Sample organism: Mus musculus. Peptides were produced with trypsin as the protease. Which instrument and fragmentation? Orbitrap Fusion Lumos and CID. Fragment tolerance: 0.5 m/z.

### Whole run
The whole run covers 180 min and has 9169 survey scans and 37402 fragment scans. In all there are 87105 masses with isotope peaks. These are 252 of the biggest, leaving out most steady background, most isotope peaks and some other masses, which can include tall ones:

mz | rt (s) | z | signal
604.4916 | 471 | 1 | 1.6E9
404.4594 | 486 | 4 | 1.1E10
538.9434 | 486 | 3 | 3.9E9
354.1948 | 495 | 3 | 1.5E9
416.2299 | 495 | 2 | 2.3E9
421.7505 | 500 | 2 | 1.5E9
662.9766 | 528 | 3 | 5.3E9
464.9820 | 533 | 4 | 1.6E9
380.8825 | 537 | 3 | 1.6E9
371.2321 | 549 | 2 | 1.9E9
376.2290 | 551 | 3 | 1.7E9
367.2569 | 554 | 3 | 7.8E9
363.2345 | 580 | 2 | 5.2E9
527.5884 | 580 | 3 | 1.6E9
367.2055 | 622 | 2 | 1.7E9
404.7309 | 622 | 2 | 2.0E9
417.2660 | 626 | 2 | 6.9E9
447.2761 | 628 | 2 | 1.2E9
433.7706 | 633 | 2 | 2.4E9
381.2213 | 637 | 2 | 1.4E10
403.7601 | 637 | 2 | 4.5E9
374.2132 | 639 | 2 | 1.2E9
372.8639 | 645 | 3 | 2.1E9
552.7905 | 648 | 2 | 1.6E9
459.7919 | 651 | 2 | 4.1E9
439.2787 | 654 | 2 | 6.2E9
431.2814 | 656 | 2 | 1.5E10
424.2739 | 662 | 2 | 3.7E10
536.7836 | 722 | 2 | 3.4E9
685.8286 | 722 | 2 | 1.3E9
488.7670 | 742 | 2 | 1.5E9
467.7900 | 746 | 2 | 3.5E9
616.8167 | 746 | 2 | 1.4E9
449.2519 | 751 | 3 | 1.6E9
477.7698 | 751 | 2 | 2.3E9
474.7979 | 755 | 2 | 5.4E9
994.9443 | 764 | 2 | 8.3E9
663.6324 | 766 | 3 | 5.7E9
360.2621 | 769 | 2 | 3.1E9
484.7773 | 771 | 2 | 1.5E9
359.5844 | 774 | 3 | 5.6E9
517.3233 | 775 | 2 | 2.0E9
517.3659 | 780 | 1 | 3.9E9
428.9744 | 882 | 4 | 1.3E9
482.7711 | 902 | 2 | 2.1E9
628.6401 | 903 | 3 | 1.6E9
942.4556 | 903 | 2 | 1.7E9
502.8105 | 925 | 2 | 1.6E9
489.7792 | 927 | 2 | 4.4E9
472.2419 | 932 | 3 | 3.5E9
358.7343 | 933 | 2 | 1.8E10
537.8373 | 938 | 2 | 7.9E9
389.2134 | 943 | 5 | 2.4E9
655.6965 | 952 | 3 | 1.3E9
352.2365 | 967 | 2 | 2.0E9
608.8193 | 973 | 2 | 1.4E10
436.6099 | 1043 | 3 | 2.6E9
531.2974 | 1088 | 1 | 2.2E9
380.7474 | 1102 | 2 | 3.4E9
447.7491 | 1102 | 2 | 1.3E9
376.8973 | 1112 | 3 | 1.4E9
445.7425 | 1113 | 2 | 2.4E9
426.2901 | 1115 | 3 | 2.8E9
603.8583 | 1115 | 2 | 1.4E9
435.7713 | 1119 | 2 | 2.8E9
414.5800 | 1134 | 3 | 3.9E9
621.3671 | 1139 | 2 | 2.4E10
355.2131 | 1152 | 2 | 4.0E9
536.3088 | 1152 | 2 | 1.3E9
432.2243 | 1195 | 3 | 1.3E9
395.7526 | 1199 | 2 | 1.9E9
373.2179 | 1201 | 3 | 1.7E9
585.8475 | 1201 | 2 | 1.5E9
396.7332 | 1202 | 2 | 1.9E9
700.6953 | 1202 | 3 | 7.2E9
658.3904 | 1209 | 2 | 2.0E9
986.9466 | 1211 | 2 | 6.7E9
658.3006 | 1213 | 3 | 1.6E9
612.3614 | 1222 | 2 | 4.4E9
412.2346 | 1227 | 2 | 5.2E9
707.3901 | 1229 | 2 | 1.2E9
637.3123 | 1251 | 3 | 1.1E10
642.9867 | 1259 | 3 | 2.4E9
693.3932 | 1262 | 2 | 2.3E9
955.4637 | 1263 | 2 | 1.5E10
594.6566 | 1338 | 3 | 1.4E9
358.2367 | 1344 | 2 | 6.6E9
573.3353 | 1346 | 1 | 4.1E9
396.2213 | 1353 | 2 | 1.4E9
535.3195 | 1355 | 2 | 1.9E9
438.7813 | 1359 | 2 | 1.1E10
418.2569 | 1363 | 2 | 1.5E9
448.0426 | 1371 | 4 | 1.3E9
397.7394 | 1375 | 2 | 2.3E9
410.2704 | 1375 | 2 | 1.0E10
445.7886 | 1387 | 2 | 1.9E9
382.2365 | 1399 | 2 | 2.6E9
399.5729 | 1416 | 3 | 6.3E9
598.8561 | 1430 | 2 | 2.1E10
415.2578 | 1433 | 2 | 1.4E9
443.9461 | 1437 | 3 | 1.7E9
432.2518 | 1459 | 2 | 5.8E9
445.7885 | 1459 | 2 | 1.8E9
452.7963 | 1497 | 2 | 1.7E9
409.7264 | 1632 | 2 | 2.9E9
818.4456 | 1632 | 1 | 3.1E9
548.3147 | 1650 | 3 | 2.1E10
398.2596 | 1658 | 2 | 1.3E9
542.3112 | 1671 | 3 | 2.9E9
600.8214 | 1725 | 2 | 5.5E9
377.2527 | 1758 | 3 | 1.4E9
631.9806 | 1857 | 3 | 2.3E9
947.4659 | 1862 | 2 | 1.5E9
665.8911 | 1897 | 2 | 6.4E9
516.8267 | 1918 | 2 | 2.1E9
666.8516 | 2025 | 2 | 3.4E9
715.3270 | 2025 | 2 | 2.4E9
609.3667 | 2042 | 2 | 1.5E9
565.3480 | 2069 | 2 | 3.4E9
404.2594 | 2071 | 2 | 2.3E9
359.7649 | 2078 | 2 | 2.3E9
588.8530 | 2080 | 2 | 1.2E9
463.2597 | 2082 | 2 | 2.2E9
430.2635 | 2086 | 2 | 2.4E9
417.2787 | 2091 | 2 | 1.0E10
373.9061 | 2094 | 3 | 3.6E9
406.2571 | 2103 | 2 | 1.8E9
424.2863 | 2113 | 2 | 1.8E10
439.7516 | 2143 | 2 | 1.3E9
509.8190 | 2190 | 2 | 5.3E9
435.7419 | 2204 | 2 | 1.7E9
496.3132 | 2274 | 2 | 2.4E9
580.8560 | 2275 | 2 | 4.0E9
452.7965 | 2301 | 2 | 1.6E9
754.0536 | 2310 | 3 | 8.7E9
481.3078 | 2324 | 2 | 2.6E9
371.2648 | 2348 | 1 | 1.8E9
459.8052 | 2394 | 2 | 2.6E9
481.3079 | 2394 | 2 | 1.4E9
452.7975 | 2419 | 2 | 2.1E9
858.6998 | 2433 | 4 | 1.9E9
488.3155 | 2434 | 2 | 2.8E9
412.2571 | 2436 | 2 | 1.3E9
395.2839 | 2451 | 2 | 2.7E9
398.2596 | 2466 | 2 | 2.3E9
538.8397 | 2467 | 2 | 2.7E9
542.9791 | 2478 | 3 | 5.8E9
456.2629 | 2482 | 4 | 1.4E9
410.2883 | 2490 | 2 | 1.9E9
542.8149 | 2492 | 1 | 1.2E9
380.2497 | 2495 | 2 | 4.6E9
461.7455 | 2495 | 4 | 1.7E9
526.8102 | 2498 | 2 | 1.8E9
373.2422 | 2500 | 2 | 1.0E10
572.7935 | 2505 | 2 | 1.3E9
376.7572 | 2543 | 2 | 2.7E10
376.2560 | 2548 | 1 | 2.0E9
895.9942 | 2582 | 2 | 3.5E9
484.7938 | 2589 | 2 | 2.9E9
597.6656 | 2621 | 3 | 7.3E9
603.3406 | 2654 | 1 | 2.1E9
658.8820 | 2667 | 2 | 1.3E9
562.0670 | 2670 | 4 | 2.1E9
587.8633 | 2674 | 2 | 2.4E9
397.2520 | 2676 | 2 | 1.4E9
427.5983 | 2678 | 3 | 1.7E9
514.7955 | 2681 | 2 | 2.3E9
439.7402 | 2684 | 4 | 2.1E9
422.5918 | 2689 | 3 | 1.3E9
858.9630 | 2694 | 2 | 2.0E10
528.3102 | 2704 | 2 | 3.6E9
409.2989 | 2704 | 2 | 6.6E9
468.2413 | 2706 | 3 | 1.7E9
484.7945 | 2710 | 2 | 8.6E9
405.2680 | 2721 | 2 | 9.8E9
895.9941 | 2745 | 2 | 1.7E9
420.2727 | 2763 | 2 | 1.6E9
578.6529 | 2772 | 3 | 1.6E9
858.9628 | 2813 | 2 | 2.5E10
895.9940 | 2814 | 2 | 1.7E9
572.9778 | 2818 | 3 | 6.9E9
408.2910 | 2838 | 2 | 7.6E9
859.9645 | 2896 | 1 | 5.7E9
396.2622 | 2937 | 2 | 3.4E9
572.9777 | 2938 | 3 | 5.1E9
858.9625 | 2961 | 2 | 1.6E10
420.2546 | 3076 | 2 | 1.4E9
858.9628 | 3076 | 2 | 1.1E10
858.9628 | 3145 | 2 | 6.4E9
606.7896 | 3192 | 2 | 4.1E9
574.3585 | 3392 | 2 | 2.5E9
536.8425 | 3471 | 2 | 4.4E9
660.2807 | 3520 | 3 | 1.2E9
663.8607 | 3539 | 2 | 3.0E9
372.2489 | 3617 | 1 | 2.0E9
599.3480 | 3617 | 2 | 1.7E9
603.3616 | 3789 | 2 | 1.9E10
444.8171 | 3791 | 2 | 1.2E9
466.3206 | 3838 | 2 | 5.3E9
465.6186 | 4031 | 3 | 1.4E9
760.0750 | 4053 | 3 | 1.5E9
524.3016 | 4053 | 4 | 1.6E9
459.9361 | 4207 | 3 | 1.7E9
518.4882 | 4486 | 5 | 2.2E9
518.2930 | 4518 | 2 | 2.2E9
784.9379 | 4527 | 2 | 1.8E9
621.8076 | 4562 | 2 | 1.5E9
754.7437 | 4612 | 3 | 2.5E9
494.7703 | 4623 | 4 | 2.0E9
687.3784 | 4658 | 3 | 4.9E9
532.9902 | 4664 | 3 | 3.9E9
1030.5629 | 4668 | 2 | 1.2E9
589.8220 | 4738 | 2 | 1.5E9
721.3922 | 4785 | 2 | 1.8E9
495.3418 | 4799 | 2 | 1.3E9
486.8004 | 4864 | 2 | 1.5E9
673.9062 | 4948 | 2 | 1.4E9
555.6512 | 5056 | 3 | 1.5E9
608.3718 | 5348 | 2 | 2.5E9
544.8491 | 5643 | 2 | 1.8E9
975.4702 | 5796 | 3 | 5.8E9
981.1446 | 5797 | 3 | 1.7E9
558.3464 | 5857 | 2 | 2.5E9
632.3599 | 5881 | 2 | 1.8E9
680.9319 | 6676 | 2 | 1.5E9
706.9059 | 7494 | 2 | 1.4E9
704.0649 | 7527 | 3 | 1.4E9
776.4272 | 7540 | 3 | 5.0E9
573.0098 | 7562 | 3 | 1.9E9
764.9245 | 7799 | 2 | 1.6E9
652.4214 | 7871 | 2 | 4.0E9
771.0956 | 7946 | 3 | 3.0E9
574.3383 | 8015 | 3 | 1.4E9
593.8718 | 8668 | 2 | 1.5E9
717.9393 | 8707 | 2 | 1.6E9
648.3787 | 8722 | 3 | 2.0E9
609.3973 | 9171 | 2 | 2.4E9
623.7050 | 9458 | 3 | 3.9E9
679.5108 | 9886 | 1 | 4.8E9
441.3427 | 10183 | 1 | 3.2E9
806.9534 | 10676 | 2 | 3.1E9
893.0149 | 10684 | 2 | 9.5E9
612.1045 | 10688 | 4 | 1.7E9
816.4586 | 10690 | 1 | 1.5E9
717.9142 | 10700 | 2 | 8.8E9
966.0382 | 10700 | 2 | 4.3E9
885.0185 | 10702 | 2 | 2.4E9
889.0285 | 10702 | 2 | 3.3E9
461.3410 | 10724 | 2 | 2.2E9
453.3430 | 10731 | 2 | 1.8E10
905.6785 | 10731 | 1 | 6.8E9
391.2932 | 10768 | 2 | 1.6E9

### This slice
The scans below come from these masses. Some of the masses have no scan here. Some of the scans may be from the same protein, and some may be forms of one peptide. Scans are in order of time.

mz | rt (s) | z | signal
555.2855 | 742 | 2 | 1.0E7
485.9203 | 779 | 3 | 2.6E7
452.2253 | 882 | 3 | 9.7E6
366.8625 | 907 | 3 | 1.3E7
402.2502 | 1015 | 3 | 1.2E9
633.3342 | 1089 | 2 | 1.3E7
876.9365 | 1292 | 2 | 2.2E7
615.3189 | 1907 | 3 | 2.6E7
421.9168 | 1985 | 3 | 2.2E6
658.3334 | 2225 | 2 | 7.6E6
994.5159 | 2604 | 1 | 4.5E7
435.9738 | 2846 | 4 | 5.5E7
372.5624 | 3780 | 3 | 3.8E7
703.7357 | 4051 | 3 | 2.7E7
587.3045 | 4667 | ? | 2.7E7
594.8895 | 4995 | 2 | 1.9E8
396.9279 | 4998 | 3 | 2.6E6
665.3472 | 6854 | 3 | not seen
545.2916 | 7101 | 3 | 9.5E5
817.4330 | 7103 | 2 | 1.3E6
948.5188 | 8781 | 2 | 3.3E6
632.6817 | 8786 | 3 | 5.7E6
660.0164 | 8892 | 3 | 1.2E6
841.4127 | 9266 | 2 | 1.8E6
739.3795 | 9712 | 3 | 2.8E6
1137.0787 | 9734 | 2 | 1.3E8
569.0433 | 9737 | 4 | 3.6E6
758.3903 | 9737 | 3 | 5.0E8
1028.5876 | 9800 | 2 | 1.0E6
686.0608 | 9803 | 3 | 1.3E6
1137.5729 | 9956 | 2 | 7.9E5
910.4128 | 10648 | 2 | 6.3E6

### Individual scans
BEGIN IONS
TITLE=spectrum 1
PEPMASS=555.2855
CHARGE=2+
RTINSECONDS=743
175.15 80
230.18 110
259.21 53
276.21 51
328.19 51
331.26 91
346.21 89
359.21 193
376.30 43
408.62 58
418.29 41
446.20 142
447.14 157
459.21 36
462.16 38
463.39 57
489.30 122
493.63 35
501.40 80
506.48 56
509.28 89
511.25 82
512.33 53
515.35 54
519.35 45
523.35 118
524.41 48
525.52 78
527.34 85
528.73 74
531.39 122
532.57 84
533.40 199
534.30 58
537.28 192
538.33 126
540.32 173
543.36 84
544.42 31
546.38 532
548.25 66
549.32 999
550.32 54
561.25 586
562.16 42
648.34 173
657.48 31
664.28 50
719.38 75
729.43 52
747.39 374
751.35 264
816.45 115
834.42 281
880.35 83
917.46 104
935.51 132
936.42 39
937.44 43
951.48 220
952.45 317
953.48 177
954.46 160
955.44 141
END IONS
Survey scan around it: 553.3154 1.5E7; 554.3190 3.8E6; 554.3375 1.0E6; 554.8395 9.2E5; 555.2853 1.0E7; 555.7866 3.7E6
Candidate: [TMT6plex]-ESDSVSTR, probability 99%
Peak labels:
m/z 175.15: y1
m/z 276.21: y2
m/z 549.32: y5
m/z 664.28: y6
m/z 751.35: y7
m/z 376.30: y7(2+)
m/z 359.21: b1
m/z 446.20: b2
m/z 561.25: b3
m/z 648.34: b4
m/z 747.39: b5
m/z 834.42: b6
m/z 935.51: b7
m/z 259.21: y2-17
m/z 346.21: y3-17
m/z 543.36: b3-18
m/z 729.43: b5-18
m/z 816.45: b6-18
m/z 917.46: b7-18
m/z 331.26: a1
m/z 418.29: a2
m/z 533.40: a3
m/z 719.38: a5
m/z 546.38: prec-18(2+)
m/z 544.42: b3-18 13C
m/z 550.32: y5 13C
m/z 562.16: b3 13C
m/z 936.42: b7 13C

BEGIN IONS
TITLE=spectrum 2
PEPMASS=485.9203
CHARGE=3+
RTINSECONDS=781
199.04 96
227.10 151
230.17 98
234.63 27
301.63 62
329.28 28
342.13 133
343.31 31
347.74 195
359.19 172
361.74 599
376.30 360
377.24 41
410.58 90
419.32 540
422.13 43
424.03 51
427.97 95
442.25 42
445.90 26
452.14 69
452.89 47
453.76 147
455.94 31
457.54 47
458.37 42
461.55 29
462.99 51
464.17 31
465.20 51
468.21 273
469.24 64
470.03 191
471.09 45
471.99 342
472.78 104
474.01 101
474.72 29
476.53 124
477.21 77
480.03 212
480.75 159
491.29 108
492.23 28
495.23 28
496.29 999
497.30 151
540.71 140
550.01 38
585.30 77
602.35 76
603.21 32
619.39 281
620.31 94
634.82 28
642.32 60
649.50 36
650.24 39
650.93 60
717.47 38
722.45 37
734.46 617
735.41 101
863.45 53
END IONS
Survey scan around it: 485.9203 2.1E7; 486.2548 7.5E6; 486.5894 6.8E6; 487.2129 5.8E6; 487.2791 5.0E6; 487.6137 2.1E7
Candidate: [TMT6plex]-EHPEDQDK[TMT6plex], probability 99%
Peak labels:
m/z 376.30: y1
m/z 491.29: y2
m/z 619.39: y3
m/z 734.46: y4
m/z 863.45: y5
m/z 480.75: y6(2+)
m/z 359.19: b1
m/z 496.29: b2
m/z 722.45: b4
m/z 361.74: b4(2+)
m/z 419.32: b5(2+)
m/z 540.71: b7(2+)
m/z 602.35: y3-17
m/z 471.99: y6-18(2+)
m/z 468.21: a2
m/z 480.03: prec-18(3+)
m/z 377.24: y1 13C
m/z 492.23: y2 13C
m/z 497.30: b2 13C
m/z 603.21: y3-17 13C
m/z 620.31: y3 13C
m/z 735.41: y4 13C

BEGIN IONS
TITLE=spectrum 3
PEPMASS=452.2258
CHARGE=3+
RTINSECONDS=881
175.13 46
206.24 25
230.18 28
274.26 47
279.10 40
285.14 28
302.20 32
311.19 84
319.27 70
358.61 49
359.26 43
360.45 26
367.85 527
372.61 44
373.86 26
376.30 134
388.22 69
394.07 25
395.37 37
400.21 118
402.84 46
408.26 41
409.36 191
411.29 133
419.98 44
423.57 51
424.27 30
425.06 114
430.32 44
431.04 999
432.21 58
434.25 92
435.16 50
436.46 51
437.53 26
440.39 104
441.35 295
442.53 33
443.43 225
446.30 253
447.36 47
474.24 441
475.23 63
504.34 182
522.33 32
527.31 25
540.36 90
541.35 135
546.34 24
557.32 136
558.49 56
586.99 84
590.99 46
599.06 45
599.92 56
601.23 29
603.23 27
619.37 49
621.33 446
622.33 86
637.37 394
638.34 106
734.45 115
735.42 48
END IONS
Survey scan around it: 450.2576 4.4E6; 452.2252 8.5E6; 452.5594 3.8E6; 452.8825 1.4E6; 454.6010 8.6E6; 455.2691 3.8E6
Candidate: [TMT6plex]-EDM[Oxidation]PPEHVR, probability 99%
Peak labels:
m/z 175.13: y1
m/z 274.26: y2
m/z 411.29: y3
m/z 540.36: y4
m/z 637.37: y5
m/z 319.27: y5(2+)
m/z 734.45: y6
m/z 367.85: y6(2+)
m/z 441.35: y7(2+)
m/z 359.26: b1
m/z 474.24: b2
m/z 621.33: b3
m/z 408.26: b5(2+)
m/z 541.35: b7(2+)
m/z 475.23: b2 13C
m/z 622.33: b3 13C
m/z 638.34: y5 13C
m/z 735.42: y6 13C

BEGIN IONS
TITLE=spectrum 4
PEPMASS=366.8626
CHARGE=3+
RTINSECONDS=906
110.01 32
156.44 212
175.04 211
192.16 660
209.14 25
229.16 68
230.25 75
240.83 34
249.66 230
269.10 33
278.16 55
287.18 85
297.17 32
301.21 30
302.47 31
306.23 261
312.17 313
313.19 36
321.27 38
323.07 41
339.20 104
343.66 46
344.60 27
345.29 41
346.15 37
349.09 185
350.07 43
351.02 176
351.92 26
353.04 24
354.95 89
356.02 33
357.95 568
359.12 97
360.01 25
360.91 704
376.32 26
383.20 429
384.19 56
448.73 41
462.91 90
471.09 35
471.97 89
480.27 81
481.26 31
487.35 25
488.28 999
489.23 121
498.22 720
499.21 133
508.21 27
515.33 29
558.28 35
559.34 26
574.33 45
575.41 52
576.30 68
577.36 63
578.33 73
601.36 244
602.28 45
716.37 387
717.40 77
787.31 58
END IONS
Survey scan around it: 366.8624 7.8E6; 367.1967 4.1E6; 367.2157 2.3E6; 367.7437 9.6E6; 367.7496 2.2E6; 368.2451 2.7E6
Candidate: [TMT6plex]-EEIDAHR, probability 99%
Peak labels:
m/z 175.04: y1
m/z 312.17: y2
m/z 383.20: y3
m/z 192.16: y3(2+)
m/z 498.22: y4
m/z 249.66: y4(2+)
m/z 306.23: y5(2+)
m/z 488.28: b2
m/z 601.36: b3
m/z 716.37: b4
m/z 787.31: b5
m/z 462.91: b6(2+)
m/z 480.27: y4-18
m/z 360.91: prec-18(3+)
m/z 110.01: imm H
m/z 384.19: y3 13C
m/z 489.23: b2 13C
m/z 499.21: y4 13C
m/z 602.28: b3 13C
m/z 717.40: b4 13C

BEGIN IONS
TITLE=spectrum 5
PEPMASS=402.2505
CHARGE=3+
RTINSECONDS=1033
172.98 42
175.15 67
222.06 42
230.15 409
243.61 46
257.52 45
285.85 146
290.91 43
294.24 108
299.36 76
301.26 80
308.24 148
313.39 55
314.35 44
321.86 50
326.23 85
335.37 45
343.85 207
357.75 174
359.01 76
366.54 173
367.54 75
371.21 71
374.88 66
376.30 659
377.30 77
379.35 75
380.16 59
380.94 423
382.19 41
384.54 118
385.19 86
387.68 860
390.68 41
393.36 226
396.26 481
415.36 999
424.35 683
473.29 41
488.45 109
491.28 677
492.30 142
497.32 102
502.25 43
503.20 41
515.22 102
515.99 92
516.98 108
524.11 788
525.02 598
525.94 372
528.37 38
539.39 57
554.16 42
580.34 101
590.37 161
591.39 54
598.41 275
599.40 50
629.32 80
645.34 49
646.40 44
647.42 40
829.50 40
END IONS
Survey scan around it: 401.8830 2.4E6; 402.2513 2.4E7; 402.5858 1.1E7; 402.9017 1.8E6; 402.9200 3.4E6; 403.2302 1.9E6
Candidate: [TMT6plex]-RGATVDK[TMT6plex], probability 98%
Peak labels:
m/z 376.30: y1
m/z 491.28: y2
m/z 590.37: y3
m/z 308.24: b4(2+)
m/z 357.75: b5(2+)
m/z 829.50: b6
m/z 473.29: y2-18
m/z 497.32: b3-17
m/z 415.36: b6(2+) or a2
m/z 396.26: prec-18(3+)
m/z 377.30: y1 13C
m/z 492.30: y2 13C
m/z 591.39: y3 13C

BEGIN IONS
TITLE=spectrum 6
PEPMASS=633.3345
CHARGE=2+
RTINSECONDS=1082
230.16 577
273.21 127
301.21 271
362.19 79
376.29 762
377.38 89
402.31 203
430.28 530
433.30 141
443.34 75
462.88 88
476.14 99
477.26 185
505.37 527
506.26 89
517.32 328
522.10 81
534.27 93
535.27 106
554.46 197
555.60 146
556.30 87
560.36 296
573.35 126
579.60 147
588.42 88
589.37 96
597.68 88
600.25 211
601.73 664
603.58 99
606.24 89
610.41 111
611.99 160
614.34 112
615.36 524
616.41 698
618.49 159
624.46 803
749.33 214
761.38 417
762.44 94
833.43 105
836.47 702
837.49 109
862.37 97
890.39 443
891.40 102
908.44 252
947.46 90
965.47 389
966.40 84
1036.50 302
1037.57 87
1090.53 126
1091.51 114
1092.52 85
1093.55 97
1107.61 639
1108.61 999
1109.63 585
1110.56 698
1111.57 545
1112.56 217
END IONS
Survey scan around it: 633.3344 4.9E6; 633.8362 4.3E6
Candidate: [TMT6plex]-AESDEEK[TMT6plex], probability 95%
Peak labels:
m/z 376.29: y1
m/z 505.37: y2
m/z 749.33: y4
m/z 836.47: y5
m/z 965.47: y6
m/z 301.21: b1
m/z 430.28: b2
m/z 517.32: b3
m/z 761.38: b5
m/z 890.39: b6
m/z 616.41: y3-18
m/z 947.46: y6-18
m/z 614.34: b4-18
m/z 273.21: a1
m/z 402.31: a2
m/z 862.37: a6
m/z 624.46: prec-18(2+)
m/z 377.38: y1 13C
m/z 506.26: y2 13C
m/z 762.44: b5 13C
m/z 837.49: y5 13C
m/z 891.40: b6 13C
m/z 966.40: y6 13C

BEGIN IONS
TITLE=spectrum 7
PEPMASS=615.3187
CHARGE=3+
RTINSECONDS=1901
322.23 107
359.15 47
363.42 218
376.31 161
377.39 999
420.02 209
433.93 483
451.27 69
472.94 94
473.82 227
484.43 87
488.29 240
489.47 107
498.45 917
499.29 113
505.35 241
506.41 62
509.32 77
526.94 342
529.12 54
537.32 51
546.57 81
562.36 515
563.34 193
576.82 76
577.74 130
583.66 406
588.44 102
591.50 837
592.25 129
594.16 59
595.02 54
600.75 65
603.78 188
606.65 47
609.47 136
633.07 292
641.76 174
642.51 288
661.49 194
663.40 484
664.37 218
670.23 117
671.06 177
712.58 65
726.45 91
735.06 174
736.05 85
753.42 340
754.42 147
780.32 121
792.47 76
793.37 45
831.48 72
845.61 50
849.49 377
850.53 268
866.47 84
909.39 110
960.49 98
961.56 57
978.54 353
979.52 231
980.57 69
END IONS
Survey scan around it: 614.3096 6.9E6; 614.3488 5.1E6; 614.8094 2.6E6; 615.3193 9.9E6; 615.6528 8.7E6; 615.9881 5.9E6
Candidate: [TMT6plex]-EEQHIEGETGEK[TMT6plex], probability 99%
Peak labels:
m/z 376.31: y1
m/z 505.35: y2
m/z 562.36: y3
m/z 663.40: y4
m/z 792.47: y5
m/z 849.49: y6
m/z 978.54: y7
m/z 546.57: y8(2+)
m/z 359.15: b1
m/z 488.29: b2
m/z 753.42: b4
m/z 377.39: b4(2+)
m/z 866.47: b5
m/z 433.93: b5(2+)
m/z 498.45: b6(2+)
m/z 526.94: b7(2+)
m/z 591.50: b8(2+)
m/z 641.76: b9(2+)
m/z 735.06: b11(2+)
m/z 831.48: y6-18
m/z 537.32: y8-18(2+)
m/z 633.07: b9-18(2+)
m/z 661.49: b10-18(2+)
m/z 588.44: a3
m/z 609.47: prec-18(3+)
m/z 489.47: b2 13C
m/z 506.41: y2 13C
m/z 563.34: y3 13C
m/z 664.37: y4 13C
m/z 754.42: b4 13C
m/z 793.37: y5 13C
m/z 979.52: y7 13C

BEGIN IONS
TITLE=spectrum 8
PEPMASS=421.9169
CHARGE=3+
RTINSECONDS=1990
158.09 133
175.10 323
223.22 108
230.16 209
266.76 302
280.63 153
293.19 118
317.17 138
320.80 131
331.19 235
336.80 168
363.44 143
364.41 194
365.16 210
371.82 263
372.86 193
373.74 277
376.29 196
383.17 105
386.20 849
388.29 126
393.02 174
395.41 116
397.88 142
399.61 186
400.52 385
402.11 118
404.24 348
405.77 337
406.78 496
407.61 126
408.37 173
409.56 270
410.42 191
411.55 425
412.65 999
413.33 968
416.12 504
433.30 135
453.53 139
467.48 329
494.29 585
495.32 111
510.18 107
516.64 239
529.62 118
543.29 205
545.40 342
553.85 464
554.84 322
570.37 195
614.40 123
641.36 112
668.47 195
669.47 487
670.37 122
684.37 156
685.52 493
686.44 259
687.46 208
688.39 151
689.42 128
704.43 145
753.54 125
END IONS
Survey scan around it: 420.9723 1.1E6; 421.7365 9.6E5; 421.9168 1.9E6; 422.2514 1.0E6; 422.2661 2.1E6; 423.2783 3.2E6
Candidate: [TMT6plex]-RSSPIYVGR, probability 98%
Peak labels:
m/z 175.10: y1
m/z 331.19: y3
m/z 494.29: y4
m/z 704.43: y6
m/z 280.63: b3(2+)
m/z 467.48: b6(2+)
m/z 545.40: b8(2+)
m/z 158.09: y1-17
m/z 543.29: b3-17
m/z 386.20: b1 or b5(2+)
m/z 416.12: prec-18(3+)
m/z 495.32: y4 13C

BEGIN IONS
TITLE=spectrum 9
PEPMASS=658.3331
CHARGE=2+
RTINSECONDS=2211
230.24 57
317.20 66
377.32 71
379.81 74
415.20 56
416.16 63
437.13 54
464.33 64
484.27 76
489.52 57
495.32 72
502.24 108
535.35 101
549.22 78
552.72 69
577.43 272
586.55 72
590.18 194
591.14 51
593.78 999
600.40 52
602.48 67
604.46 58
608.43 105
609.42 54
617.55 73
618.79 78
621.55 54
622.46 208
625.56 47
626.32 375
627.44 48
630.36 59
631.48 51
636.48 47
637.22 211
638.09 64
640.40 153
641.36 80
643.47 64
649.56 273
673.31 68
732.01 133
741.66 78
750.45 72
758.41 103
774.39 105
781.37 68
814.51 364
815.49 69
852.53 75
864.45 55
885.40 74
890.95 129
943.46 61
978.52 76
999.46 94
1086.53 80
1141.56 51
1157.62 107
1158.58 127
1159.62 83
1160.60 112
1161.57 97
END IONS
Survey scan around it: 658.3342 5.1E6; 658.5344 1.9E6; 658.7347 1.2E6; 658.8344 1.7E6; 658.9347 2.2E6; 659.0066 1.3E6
Candidate: [TMT6plex]-SFASQNNYR, probability 99%
Peak labels:
m/z 781.37: y6
m/z 852.53: y7
m/z 999.46: y8
m/z 317.20: b1
m/z 464.33: b2
m/z 535.35: b3
m/z 622.46: b4
m/z 750.45: b5
m/z 864.45: b6
m/z 978.52: b7
m/z 1141.56: b8
m/z 549.22: y4-17
m/z 604.46: b4-18
m/z 649.56: prec-18(2+)

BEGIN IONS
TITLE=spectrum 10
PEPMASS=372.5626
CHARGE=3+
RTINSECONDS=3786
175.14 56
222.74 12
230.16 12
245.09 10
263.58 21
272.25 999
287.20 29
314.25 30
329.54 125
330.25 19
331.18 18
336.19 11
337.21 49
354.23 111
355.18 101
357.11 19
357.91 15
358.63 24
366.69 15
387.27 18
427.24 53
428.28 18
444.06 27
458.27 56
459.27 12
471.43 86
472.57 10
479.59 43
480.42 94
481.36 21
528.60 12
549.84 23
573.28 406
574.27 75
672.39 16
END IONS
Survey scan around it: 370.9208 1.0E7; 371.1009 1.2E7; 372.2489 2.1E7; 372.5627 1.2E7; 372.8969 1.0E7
Candidate: [TMT6plex]-VEDVLRR, probability 99%
Peak labels:
m/z 175.14: y1
m/z 272.25: y4(2+)
m/z 329.54: y5(2+)
m/z 458.27: b2
m/z 573.28: b3
m/z 672.39: b4
m/z 471.43: b6(2+)
m/z 314.25: y2-17
m/z 427.24: y3-17
m/z 428.28: y3-17 13C
m/z 459.27: b2 13C
m/z 574.27: b3 13C

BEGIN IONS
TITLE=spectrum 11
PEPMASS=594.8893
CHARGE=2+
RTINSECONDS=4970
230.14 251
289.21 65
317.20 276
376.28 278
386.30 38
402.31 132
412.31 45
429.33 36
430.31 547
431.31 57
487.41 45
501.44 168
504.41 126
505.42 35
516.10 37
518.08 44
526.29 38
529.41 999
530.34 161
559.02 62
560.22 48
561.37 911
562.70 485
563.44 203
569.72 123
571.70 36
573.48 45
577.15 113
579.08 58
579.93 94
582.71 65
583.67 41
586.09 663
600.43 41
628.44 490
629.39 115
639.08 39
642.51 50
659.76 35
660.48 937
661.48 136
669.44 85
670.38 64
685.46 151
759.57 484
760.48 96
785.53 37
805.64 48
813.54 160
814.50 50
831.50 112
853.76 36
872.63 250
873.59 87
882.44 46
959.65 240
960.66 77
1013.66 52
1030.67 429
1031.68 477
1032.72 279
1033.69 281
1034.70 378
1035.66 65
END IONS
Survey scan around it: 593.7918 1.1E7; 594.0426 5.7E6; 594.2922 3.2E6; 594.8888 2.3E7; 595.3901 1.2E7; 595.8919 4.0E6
Candidate: [TMT6plex]-SLVVGQK[TMT6plex], probability 99%
Peak labels:
m/z 376.28: y1
m/z 504.41: y2
m/z 561.37: y3
m/z 660.48: y4
m/z 759.57: y5
m/z 872.63: y6
m/z 317.20: b1
m/z 430.31: b2
m/z 529.41: b3
m/z 628.44: b4
m/z 685.46: b5
m/z 813.54: b6
m/z 487.41: y2-17
m/z 642.51: y4-18
m/z 412.31: b2-18
m/z 289.21: a1
m/z 402.31: a2
m/z 501.44: a3
m/z 600.43: a4
m/z 785.53: a6
m/z 586.09: prec-18(2+)
m/z 431.31: b2 13C
m/z 505.42: y2 13C
m/z 530.34: b3 13C
m/z 629.39: b4 13C
m/z 661.48: y4 13C
m/z 760.48: y5 13C
m/z 814.50: b6 13C
m/z 873.59: y6 13C

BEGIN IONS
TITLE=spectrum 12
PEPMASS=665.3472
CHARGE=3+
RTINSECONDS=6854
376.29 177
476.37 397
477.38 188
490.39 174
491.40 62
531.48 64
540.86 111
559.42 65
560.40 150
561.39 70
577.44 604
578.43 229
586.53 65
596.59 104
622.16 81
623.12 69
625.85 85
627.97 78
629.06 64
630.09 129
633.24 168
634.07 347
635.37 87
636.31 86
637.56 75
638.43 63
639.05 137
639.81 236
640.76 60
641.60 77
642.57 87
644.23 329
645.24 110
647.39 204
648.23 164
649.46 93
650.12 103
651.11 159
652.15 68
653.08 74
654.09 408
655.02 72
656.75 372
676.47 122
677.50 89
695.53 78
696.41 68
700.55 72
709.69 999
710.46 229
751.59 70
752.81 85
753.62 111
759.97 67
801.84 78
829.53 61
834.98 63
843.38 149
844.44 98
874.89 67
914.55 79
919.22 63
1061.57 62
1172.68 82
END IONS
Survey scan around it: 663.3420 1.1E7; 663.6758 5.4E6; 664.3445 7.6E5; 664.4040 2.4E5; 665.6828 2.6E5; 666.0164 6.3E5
Candidate: [TMT6plex]-VFPPDEM[Oxidation]EQVSNK[TMT6plex], probability 99%
Peak labels:
m/z 376.29: y1
m/z 490.39: y2
m/z 577.44: y3
m/z 676.47: y4
m/z 540.86: y7(2+)
m/z 759.97: y11(2+)
m/z 476.37: b2
m/z 914.55: b6
m/z 1061.57: b7
m/z 531.48: b7(2+)
m/z 709.69: b10(2+)
m/z 752.81: b11(2+)
m/z 559.42: y3-18
m/z 560.40: y3-17
m/z 654.09: y9-18(2+)
m/z 651.11: b9-18(2+)
m/z 700.55: b10-18(2+)
m/z 491.40: y2 13C
m/z 561.39: y3-17 13C
m/z 578.43: y3 13C

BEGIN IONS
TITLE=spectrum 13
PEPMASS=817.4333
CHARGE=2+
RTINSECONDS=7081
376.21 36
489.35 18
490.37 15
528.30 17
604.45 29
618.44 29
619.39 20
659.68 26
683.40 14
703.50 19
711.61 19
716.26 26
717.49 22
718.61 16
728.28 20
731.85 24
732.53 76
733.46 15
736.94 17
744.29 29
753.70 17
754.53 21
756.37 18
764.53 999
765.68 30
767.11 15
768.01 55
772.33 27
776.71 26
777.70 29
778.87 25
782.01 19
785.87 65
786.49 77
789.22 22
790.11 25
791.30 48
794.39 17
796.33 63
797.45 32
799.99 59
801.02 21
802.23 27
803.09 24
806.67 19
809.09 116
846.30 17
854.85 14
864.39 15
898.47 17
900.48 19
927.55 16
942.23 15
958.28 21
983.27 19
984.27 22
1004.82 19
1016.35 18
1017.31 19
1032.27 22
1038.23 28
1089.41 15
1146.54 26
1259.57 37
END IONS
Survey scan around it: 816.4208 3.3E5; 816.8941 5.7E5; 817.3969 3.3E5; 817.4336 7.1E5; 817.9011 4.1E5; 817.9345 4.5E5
Candidate: [TMT6plex]-M[Oxidation]EPEAPDSRK[TMT6plex], probability 90%
Peak labels:
m/z 376.21: y1
m/z 732.53: b4
m/z 733.46: b4 13C

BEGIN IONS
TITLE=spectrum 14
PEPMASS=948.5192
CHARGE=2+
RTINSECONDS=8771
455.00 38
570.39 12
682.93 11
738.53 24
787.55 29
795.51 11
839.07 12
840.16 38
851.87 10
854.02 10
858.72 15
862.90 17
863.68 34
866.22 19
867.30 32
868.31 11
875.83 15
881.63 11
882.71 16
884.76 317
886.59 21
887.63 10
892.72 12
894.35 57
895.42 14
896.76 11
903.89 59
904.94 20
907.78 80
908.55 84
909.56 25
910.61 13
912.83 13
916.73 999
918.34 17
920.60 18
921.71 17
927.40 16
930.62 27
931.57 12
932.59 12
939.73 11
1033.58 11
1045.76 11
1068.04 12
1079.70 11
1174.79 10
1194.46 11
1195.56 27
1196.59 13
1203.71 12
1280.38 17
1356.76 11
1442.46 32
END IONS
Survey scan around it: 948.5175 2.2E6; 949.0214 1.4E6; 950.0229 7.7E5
Candidate: [TMT6plex]-SGGNLEVM[Oxidation]GLM[Oxidation]LGK[TMT6plex], probability 90%
Peak labels:
m/z 863.68: y6
m/z 787.55: b6
m/z 886.59: b7
m/z 887.63: b7 13C

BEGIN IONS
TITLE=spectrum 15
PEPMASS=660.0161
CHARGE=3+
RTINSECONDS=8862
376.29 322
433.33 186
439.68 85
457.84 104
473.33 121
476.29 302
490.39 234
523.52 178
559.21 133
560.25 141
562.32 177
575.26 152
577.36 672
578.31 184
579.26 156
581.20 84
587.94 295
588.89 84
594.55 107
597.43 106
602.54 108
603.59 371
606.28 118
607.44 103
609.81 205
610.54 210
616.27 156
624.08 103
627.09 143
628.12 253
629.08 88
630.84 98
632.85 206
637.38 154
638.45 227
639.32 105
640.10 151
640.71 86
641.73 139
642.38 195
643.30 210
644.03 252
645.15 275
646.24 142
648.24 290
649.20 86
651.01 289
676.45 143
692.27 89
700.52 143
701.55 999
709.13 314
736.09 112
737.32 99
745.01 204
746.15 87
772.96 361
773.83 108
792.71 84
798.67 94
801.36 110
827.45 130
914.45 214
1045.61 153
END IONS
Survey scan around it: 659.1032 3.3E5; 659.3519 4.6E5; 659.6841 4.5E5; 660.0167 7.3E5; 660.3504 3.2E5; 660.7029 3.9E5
Relative to scan 12, the neutral mass is about 15.99 Da lighter. Shared peaks include scan 12's b2, b6, y1, y2, y3 and y4. Shifted by that mass, divided by the ion's charge: that scan's b7 to 1045.61, b10(2+) to 701.55, b11(2+) to 745.01.
Candidate: [TMT6plex]-VFPPDEMEQVSNK[TMT6plex], probability 99%
Peak labels:
m/z 376.29: y1
m/z 490.39: y2
m/z 577.36: y3
m/z 676.45: y4
m/z 597.43: y8(2+)
m/z 476.29: b2
m/z 914.45: b6
m/z 457.84: b6(2+)
m/z 1045.61: b7
m/z 587.94: b8(2+)
m/z 701.55: b10(2+)
m/z 745.01: b11(2+)
m/z 473.33: y2-17
m/z 578.31: y3 13C

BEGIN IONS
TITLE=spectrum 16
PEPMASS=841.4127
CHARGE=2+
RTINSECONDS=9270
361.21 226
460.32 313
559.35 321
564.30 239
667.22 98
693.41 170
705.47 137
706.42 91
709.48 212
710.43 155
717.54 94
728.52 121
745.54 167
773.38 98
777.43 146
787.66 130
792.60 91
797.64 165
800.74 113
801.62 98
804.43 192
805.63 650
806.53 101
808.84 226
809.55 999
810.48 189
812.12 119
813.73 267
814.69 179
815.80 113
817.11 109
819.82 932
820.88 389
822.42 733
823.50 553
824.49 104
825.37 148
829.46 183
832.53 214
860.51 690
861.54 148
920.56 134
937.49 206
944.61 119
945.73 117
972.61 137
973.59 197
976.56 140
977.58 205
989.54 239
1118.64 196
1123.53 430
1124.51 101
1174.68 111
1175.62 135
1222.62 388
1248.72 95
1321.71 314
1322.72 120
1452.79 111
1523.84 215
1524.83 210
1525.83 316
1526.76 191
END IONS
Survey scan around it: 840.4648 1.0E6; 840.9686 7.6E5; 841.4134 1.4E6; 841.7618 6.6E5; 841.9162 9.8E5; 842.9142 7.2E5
Candidate: [TMT6plex]-MVVWDEEGFQGR, probability 99%
Peak labels:
m/z 564.30: y5
m/z 693.41: y6
m/z 822.42: y7
m/z 937.49: y8
m/z 1123.53: y9
m/z 1222.62: y10
m/z 1321.71: y11
m/z 361.21: b1
m/z 460.32: b2
m/z 559.35: b3
m/z 745.54: b4
m/z 860.51: b5
m/z 989.54: b6
m/z 1118.64: b7
m/z 1175.62: b8
m/z 804.43: y7-18
m/z 717.54: a4
m/z 861.54: b5 13C
m/z 1124.51: y9 13C

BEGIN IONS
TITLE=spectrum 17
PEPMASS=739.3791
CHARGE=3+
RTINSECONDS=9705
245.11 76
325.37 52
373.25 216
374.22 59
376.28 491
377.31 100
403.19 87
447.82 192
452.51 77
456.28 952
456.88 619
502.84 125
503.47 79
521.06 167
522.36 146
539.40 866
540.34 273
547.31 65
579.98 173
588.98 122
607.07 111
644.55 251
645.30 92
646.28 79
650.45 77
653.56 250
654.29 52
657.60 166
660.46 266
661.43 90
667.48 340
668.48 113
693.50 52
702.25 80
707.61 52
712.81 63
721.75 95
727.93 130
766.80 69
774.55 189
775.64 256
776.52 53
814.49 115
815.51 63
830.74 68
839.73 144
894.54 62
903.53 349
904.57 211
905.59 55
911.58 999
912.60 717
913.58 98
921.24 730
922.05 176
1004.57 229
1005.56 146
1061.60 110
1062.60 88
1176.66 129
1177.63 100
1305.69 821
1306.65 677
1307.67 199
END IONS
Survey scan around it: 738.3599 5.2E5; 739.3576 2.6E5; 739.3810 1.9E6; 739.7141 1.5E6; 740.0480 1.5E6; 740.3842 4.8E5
Candidate: [TMT6plex]-TCLLNETGDEPFQYK[TMT6plex], probability 99%
Peak labels:
m/z 376.28: y1
m/z 539.40: y2
m/z 667.48: y3
m/z 814.49: y4
m/z 911.58: y5
m/z 456.28: y5(2+)
m/z 521.06: y6(2+)
m/z 607.07: y8(2+)
m/z 657.60: y9(2+)
m/z 721.75: y10(2+)
m/z 547.31: b3
m/z 660.46: b4
m/z 774.55: b5
m/z 903.53: b6
m/z 1004.57: b7
m/z 502.84: b7(2+)
m/z 1061.60: b8
m/z 1176.66: b9
m/z 588.98: b9(2+)
m/z 1305.69: b10
m/z 653.56: b10(2+)
m/z 702.25: b11(2+)
m/z 775.64: b12(2+)
m/z 839.73: b13(2+)
m/z 921.24: b14(2+)
m/z 650.45: y3-17
m/z 894.54: y5-17
m/z 712.81: y10-18(2+)
m/z 579.98: b9-18(2+)
m/z 644.55: b10-18(2+)
m/z 522.36: y2-17 or b8-18(2+)
m/z 377.31: y1 13C
m/z 540.34: y2 13C
m/z 661.43: b4 13C
m/z 668.48: y3 13C
m/z 815.51: y4 13C
m/z 904.57: b6 13C
m/z 912.60: y5 13C
m/z 1005.56: b7 13C
m/z 1062.60: b8 13C
m/z 1177.63: b9 13C
m/z 1306.65: b10 13C

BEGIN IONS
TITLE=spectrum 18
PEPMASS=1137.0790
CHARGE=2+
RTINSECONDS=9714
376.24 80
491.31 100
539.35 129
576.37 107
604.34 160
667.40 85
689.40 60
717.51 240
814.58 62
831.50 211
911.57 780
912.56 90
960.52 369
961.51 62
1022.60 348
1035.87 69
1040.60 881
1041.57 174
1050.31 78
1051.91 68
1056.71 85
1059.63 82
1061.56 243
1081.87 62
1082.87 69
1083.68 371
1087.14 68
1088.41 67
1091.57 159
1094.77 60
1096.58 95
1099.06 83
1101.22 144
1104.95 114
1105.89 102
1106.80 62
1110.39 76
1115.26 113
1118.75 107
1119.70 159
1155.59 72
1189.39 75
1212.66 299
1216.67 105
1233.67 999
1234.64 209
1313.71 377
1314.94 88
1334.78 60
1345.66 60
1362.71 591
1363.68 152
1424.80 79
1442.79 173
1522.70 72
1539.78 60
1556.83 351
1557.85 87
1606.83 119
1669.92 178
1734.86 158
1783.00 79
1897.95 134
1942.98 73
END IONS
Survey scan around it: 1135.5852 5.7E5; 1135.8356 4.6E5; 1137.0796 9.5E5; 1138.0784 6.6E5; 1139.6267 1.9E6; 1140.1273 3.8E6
Relative to scan 17, the neutral mass is about 57.03 Da heavier. Recurring here: that scan's y1, y2, y3 and y5. Shifted by that mass: scan 17's b3 to 604.34, b4 to 717.51, b5 to 831.50, b6 to 960.52, b7 to 1061.56.
Candidate: [TMT6plex]-TC[Carbamidomethyl]LLNETGDEPFQYK[TMT6plex], probability 99%
Peak labels:
m/z 376.24: y1
m/z 539.35: y2
m/z 667.40: y3
m/z 911.57: y5
m/z 1040.60: y6
m/z 1155.59: y7
m/z 1212.66: y8
m/z 1313.71: y9
m/z 1442.79: y10
m/z 1556.83: y11
m/z 1669.92: y12
m/z 1783.00: y13
m/z 1942.98: y14
m/z 491.31: b2
m/z 604.34: b3
m/z 717.51: b4
m/z 831.50: b5
m/z 960.52: b6
m/z 1061.56: b7
m/z 1118.75: b8
m/z 1233.67: b9
m/z 1362.71: b10
m/z 1606.83: b12
m/z 1734.86: b13
m/z 1897.95: b14
m/z 1022.60: y6-18
m/z 1424.80: y10-18
m/z 1539.78: y11-17
m/z 1216.67: b9-17
m/z 1345.66: b10-17
m/z 576.37: a3
m/z 689.40: a4
m/z 1334.78: a10
m/z 912.56: y5 13C
m/z 961.51: b6 13C
m/z 1041.57: y6 13C
m/z 1234.64: b9 13C
m/z 1363.68: b10 13C
m/z 1557.85: y11 13C

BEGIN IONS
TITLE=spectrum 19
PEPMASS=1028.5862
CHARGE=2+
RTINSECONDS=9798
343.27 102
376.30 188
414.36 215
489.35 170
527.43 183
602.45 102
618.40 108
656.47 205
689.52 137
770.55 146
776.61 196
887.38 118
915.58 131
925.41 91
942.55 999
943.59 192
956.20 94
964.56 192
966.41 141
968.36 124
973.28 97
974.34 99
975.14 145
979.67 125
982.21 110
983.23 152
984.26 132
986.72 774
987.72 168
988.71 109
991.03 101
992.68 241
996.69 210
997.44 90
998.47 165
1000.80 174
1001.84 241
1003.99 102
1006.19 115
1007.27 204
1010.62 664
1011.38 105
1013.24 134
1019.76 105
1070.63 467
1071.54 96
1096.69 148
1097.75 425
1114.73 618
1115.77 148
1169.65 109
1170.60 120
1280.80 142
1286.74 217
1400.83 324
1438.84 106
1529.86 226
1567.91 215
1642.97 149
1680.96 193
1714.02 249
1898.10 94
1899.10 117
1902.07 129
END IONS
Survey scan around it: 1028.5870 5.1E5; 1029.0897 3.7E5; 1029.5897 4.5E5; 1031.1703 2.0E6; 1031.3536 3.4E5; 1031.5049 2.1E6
Candidate: [TMT6plex]-IAIENGDQPLSAELK[TMT6plex], probability 99%
Peak labels:
m/z 376.30: y1
m/z 489.35: y2
m/z 618.40: y3
m/z 689.52: y4
m/z 776.61: y5
m/z 986.72: y7
m/z 1114.73: y8
m/z 1286.74: y10
m/z 1400.83: y11
m/z 1529.86: y12
m/z 1642.97: y13
m/z 1714.02: y14
m/z 343.27: b1
m/z 414.36: b2
m/z 527.43: b3
m/z 656.47: b4
m/z 770.55: b5
m/z 942.55: b7
m/z 1070.63: b8
m/z 1280.80: b10
m/z 1438.84: b12
m/z 1567.91: b13
m/z 1680.96: b14
m/z 1096.69: y8-18
m/z 1097.75: y8-17
m/z 1019.76: prec-18(2+)
m/z 943.59: b7 13C
m/z 987.72: y7 13C
m/z 1071.54: b8 13C
m/z 1115.77: y8 13C

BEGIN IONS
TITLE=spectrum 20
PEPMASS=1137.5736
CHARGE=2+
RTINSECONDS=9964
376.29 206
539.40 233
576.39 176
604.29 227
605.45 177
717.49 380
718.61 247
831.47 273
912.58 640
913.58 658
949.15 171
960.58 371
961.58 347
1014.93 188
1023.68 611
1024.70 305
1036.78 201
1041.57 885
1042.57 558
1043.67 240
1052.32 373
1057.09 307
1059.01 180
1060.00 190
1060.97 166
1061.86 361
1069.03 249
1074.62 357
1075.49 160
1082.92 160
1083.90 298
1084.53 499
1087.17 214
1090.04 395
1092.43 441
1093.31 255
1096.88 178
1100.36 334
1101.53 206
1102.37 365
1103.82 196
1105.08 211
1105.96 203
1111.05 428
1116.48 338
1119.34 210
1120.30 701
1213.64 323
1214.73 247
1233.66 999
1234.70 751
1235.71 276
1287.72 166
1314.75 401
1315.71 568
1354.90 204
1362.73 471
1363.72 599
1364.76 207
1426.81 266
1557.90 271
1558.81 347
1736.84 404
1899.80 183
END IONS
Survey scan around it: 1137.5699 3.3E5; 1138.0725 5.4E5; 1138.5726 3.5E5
Compared with scan 18, the neutral mass is about 0.99 Da heavier. The peaks in common include that scan's b3, b4, b5, b6, b9, b10, y1 and y2.
Candidate: [TMT6plex]-TC[Carbamidomethyl]LLNETGDEPFQ[Deamidated]YK[TMT6plex], probability 95%
Peak labels:
m/z 376.29: y1
m/z 539.40: y2
m/z 912.58: y5
m/z 1041.57: y6
m/z 1213.64: y8
m/z 1314.75: y9
m/z 1557.90: y11
m/z 604.29: b3
m/z 717.49: b4
m/z 831.47: b5
m/z 960.58: b6
m/z 1233.66: b9
m/z 1362.73: b10
m/z 1426.81: y10-17
m/z 576.39: a3
m/z 1042.57: y6 13C
m/z 1214.73: y8 13C
m/z 1234.70: b9 13C

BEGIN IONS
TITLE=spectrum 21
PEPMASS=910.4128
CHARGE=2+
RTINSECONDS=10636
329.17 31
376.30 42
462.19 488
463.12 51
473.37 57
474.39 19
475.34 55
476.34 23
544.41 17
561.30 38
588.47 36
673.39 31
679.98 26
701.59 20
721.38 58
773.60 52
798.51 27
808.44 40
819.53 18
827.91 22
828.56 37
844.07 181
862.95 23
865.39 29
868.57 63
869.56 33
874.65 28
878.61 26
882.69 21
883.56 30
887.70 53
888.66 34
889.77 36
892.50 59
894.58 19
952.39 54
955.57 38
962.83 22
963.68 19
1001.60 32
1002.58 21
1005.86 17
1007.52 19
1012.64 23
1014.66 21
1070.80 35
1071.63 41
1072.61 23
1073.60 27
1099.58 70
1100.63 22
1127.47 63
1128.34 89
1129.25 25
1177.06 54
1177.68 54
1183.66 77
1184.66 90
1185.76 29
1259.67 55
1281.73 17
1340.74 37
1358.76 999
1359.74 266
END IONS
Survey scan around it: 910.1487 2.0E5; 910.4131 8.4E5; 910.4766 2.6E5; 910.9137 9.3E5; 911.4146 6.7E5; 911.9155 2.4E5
Candidate: [TMT6plex]-AVSSFFSGSC[Carbamidomethyl]VPC[Carbamidomethyl]AD, probability 99%
Peak labels:
m/z 462.19: y4
m/z 561.30: y5
m/z 808.44: y7
m/z 865.39: y8
m/z 952.39: y9
m/z 868.57: b6
m/z 955.57: b7
m/z 1012.64: b8
m/z 1259.67: b10
m/z 1358.76: b11
m/z 1340.74: b11-18
m/z 1071.63: a9
m/z 463.12: y4 13C
m/z 869.56: b6 13C
m/z 1359.74: b11 13C

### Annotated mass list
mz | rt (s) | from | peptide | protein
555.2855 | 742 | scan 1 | [TMT6plex]-ESDSVSTR | Akap9
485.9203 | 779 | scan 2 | [TMT6plex]-EHPEDQDK[TMT6plex] | Dock2
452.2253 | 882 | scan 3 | [TMT6plex]-EDM[Oxidation]PPEHVR | Prpf8
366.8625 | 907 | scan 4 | [TMT6plex]-EEIDAHR | Sptb
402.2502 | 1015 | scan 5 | [TMT6plex]-RGATVDK[TMT6plex] | Prpf8
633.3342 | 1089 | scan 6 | [TMT6plex]-AESDEEK[TMT6plex] | Dock2
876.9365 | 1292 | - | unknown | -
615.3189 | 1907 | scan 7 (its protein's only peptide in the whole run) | [TMT6plex]-EEQHIEGETGEK[TMT6plex] | Erich5 (rests on one peptide)
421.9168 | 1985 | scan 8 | [TMT6plex]-RSSPIYVGR | Tgm2
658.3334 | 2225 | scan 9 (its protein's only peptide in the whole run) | [TMT6plex]-SFASQNNYR | Slc26a11 (rests on one peptide)
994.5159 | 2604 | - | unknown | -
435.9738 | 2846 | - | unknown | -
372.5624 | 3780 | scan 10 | [TMT6plex]-VEDVLRR | Sptb
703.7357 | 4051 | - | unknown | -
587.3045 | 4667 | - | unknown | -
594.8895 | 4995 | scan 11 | [TMT6plex]-SLVVGQK[TMT6plex] | Tgm2
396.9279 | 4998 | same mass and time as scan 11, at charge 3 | [TMT6plex]-SLVVGQK[TMT6plex] | Tgm2
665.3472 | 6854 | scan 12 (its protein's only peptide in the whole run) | [TMT6plex]-VFPPDEM[Oxidation]EQVSNK[TMT6plex] | Mtch1 (rests on one peptide)
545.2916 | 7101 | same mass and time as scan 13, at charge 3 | [TMT6plex]-M[Oxidation]EPEAPDSRK[TMT6plex] | Nova2
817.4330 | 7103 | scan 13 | [TMT6plex]-M[Oxidation]EPEAPDSRK[TMT6plex] | Nova2
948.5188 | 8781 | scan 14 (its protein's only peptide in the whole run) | [TMT6plex]-SGGNLEVM[Oxidation]GLM[Oxidation]LGK[TMT6plex] | Cops5 (rests on one peptide)
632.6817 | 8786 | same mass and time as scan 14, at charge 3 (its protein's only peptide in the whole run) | [TMT6plex]-SGGNLEVM[Oxidation]GLM[Oxidation]LGK[TMT6plex] | Cops5 (rests on one peptide)
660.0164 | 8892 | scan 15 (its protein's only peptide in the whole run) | [TMT6plex]-VFPPDEMEQVSNK[TMT6plex] | Mtch1 (rests on one peptide)
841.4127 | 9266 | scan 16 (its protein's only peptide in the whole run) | [TMT6plex]-MVVWDEEGFQGR | Cryba4 (rests on one peptide)
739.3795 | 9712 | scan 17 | [TMT6plex]-TCLLNETGDEPFQYK[TMT6plex] | Glul
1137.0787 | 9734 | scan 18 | [TMT6plex]-TC[Carbamidomethyl]LLNETGDEPFQYK[TMT6plex] | Glul
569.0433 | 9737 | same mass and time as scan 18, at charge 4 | [TMT6plex]-TC[Carbamidomethyl]LLNETGDEPFQYK[TMT6plex] | Glul
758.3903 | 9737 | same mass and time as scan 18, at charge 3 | [TMT6plex]-TC[Carbamidomethyl]LLNETGDEPFQYK[TMT6plex] | Glul
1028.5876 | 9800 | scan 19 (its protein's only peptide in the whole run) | [TMT6plex]-IAIENGDQPLSAELK[TMT6plex] | Sos1 (rests on one peptide)
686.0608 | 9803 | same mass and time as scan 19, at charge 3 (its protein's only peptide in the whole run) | [TMT6plex]-IAIENGDQPLSAELK[TMT6plex] | Sos1 (rests on one peptide)
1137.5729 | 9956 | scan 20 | [TMT6plex]-TC[Carbamidomethyl]LLNETGDEPFQ[Deamidated]YK[TMT6plex] | Glul
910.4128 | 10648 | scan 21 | [TMT6plex]-AVSSFFSGSC[Carbamidomethyl]VPC[Carbamidomethyl]AD | Tf

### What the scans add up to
- Scans 2 and 6: 2 peptides of Dedicator of cytokinesis protein 2 (Dock2, Q8C3J5). These scans cover residues 338-344 and 1557-1564 of its 1828 residues.
- Scans 3 and 5: 2 peptides of Pre-mRNA-processing-splicing factor 8 (Prpf8, Q99PV0). These scans cover residues 59-67 and 763-769 of its 2335 residues.
- Scans 4 and 10: 2 peptides of Spectrin beta chain, erythrocytic (Sptb, P15508). These scans cover residues 1100-1106 and 1526-1532 of its 2128 residues.
- Scans 8 and 11: 2 peptides of Protein-glutamine gamma-glutamyltransferase 2 (Tgm2, P21981). These scans cover residues 214-222 and 419-425 of its 686 residues.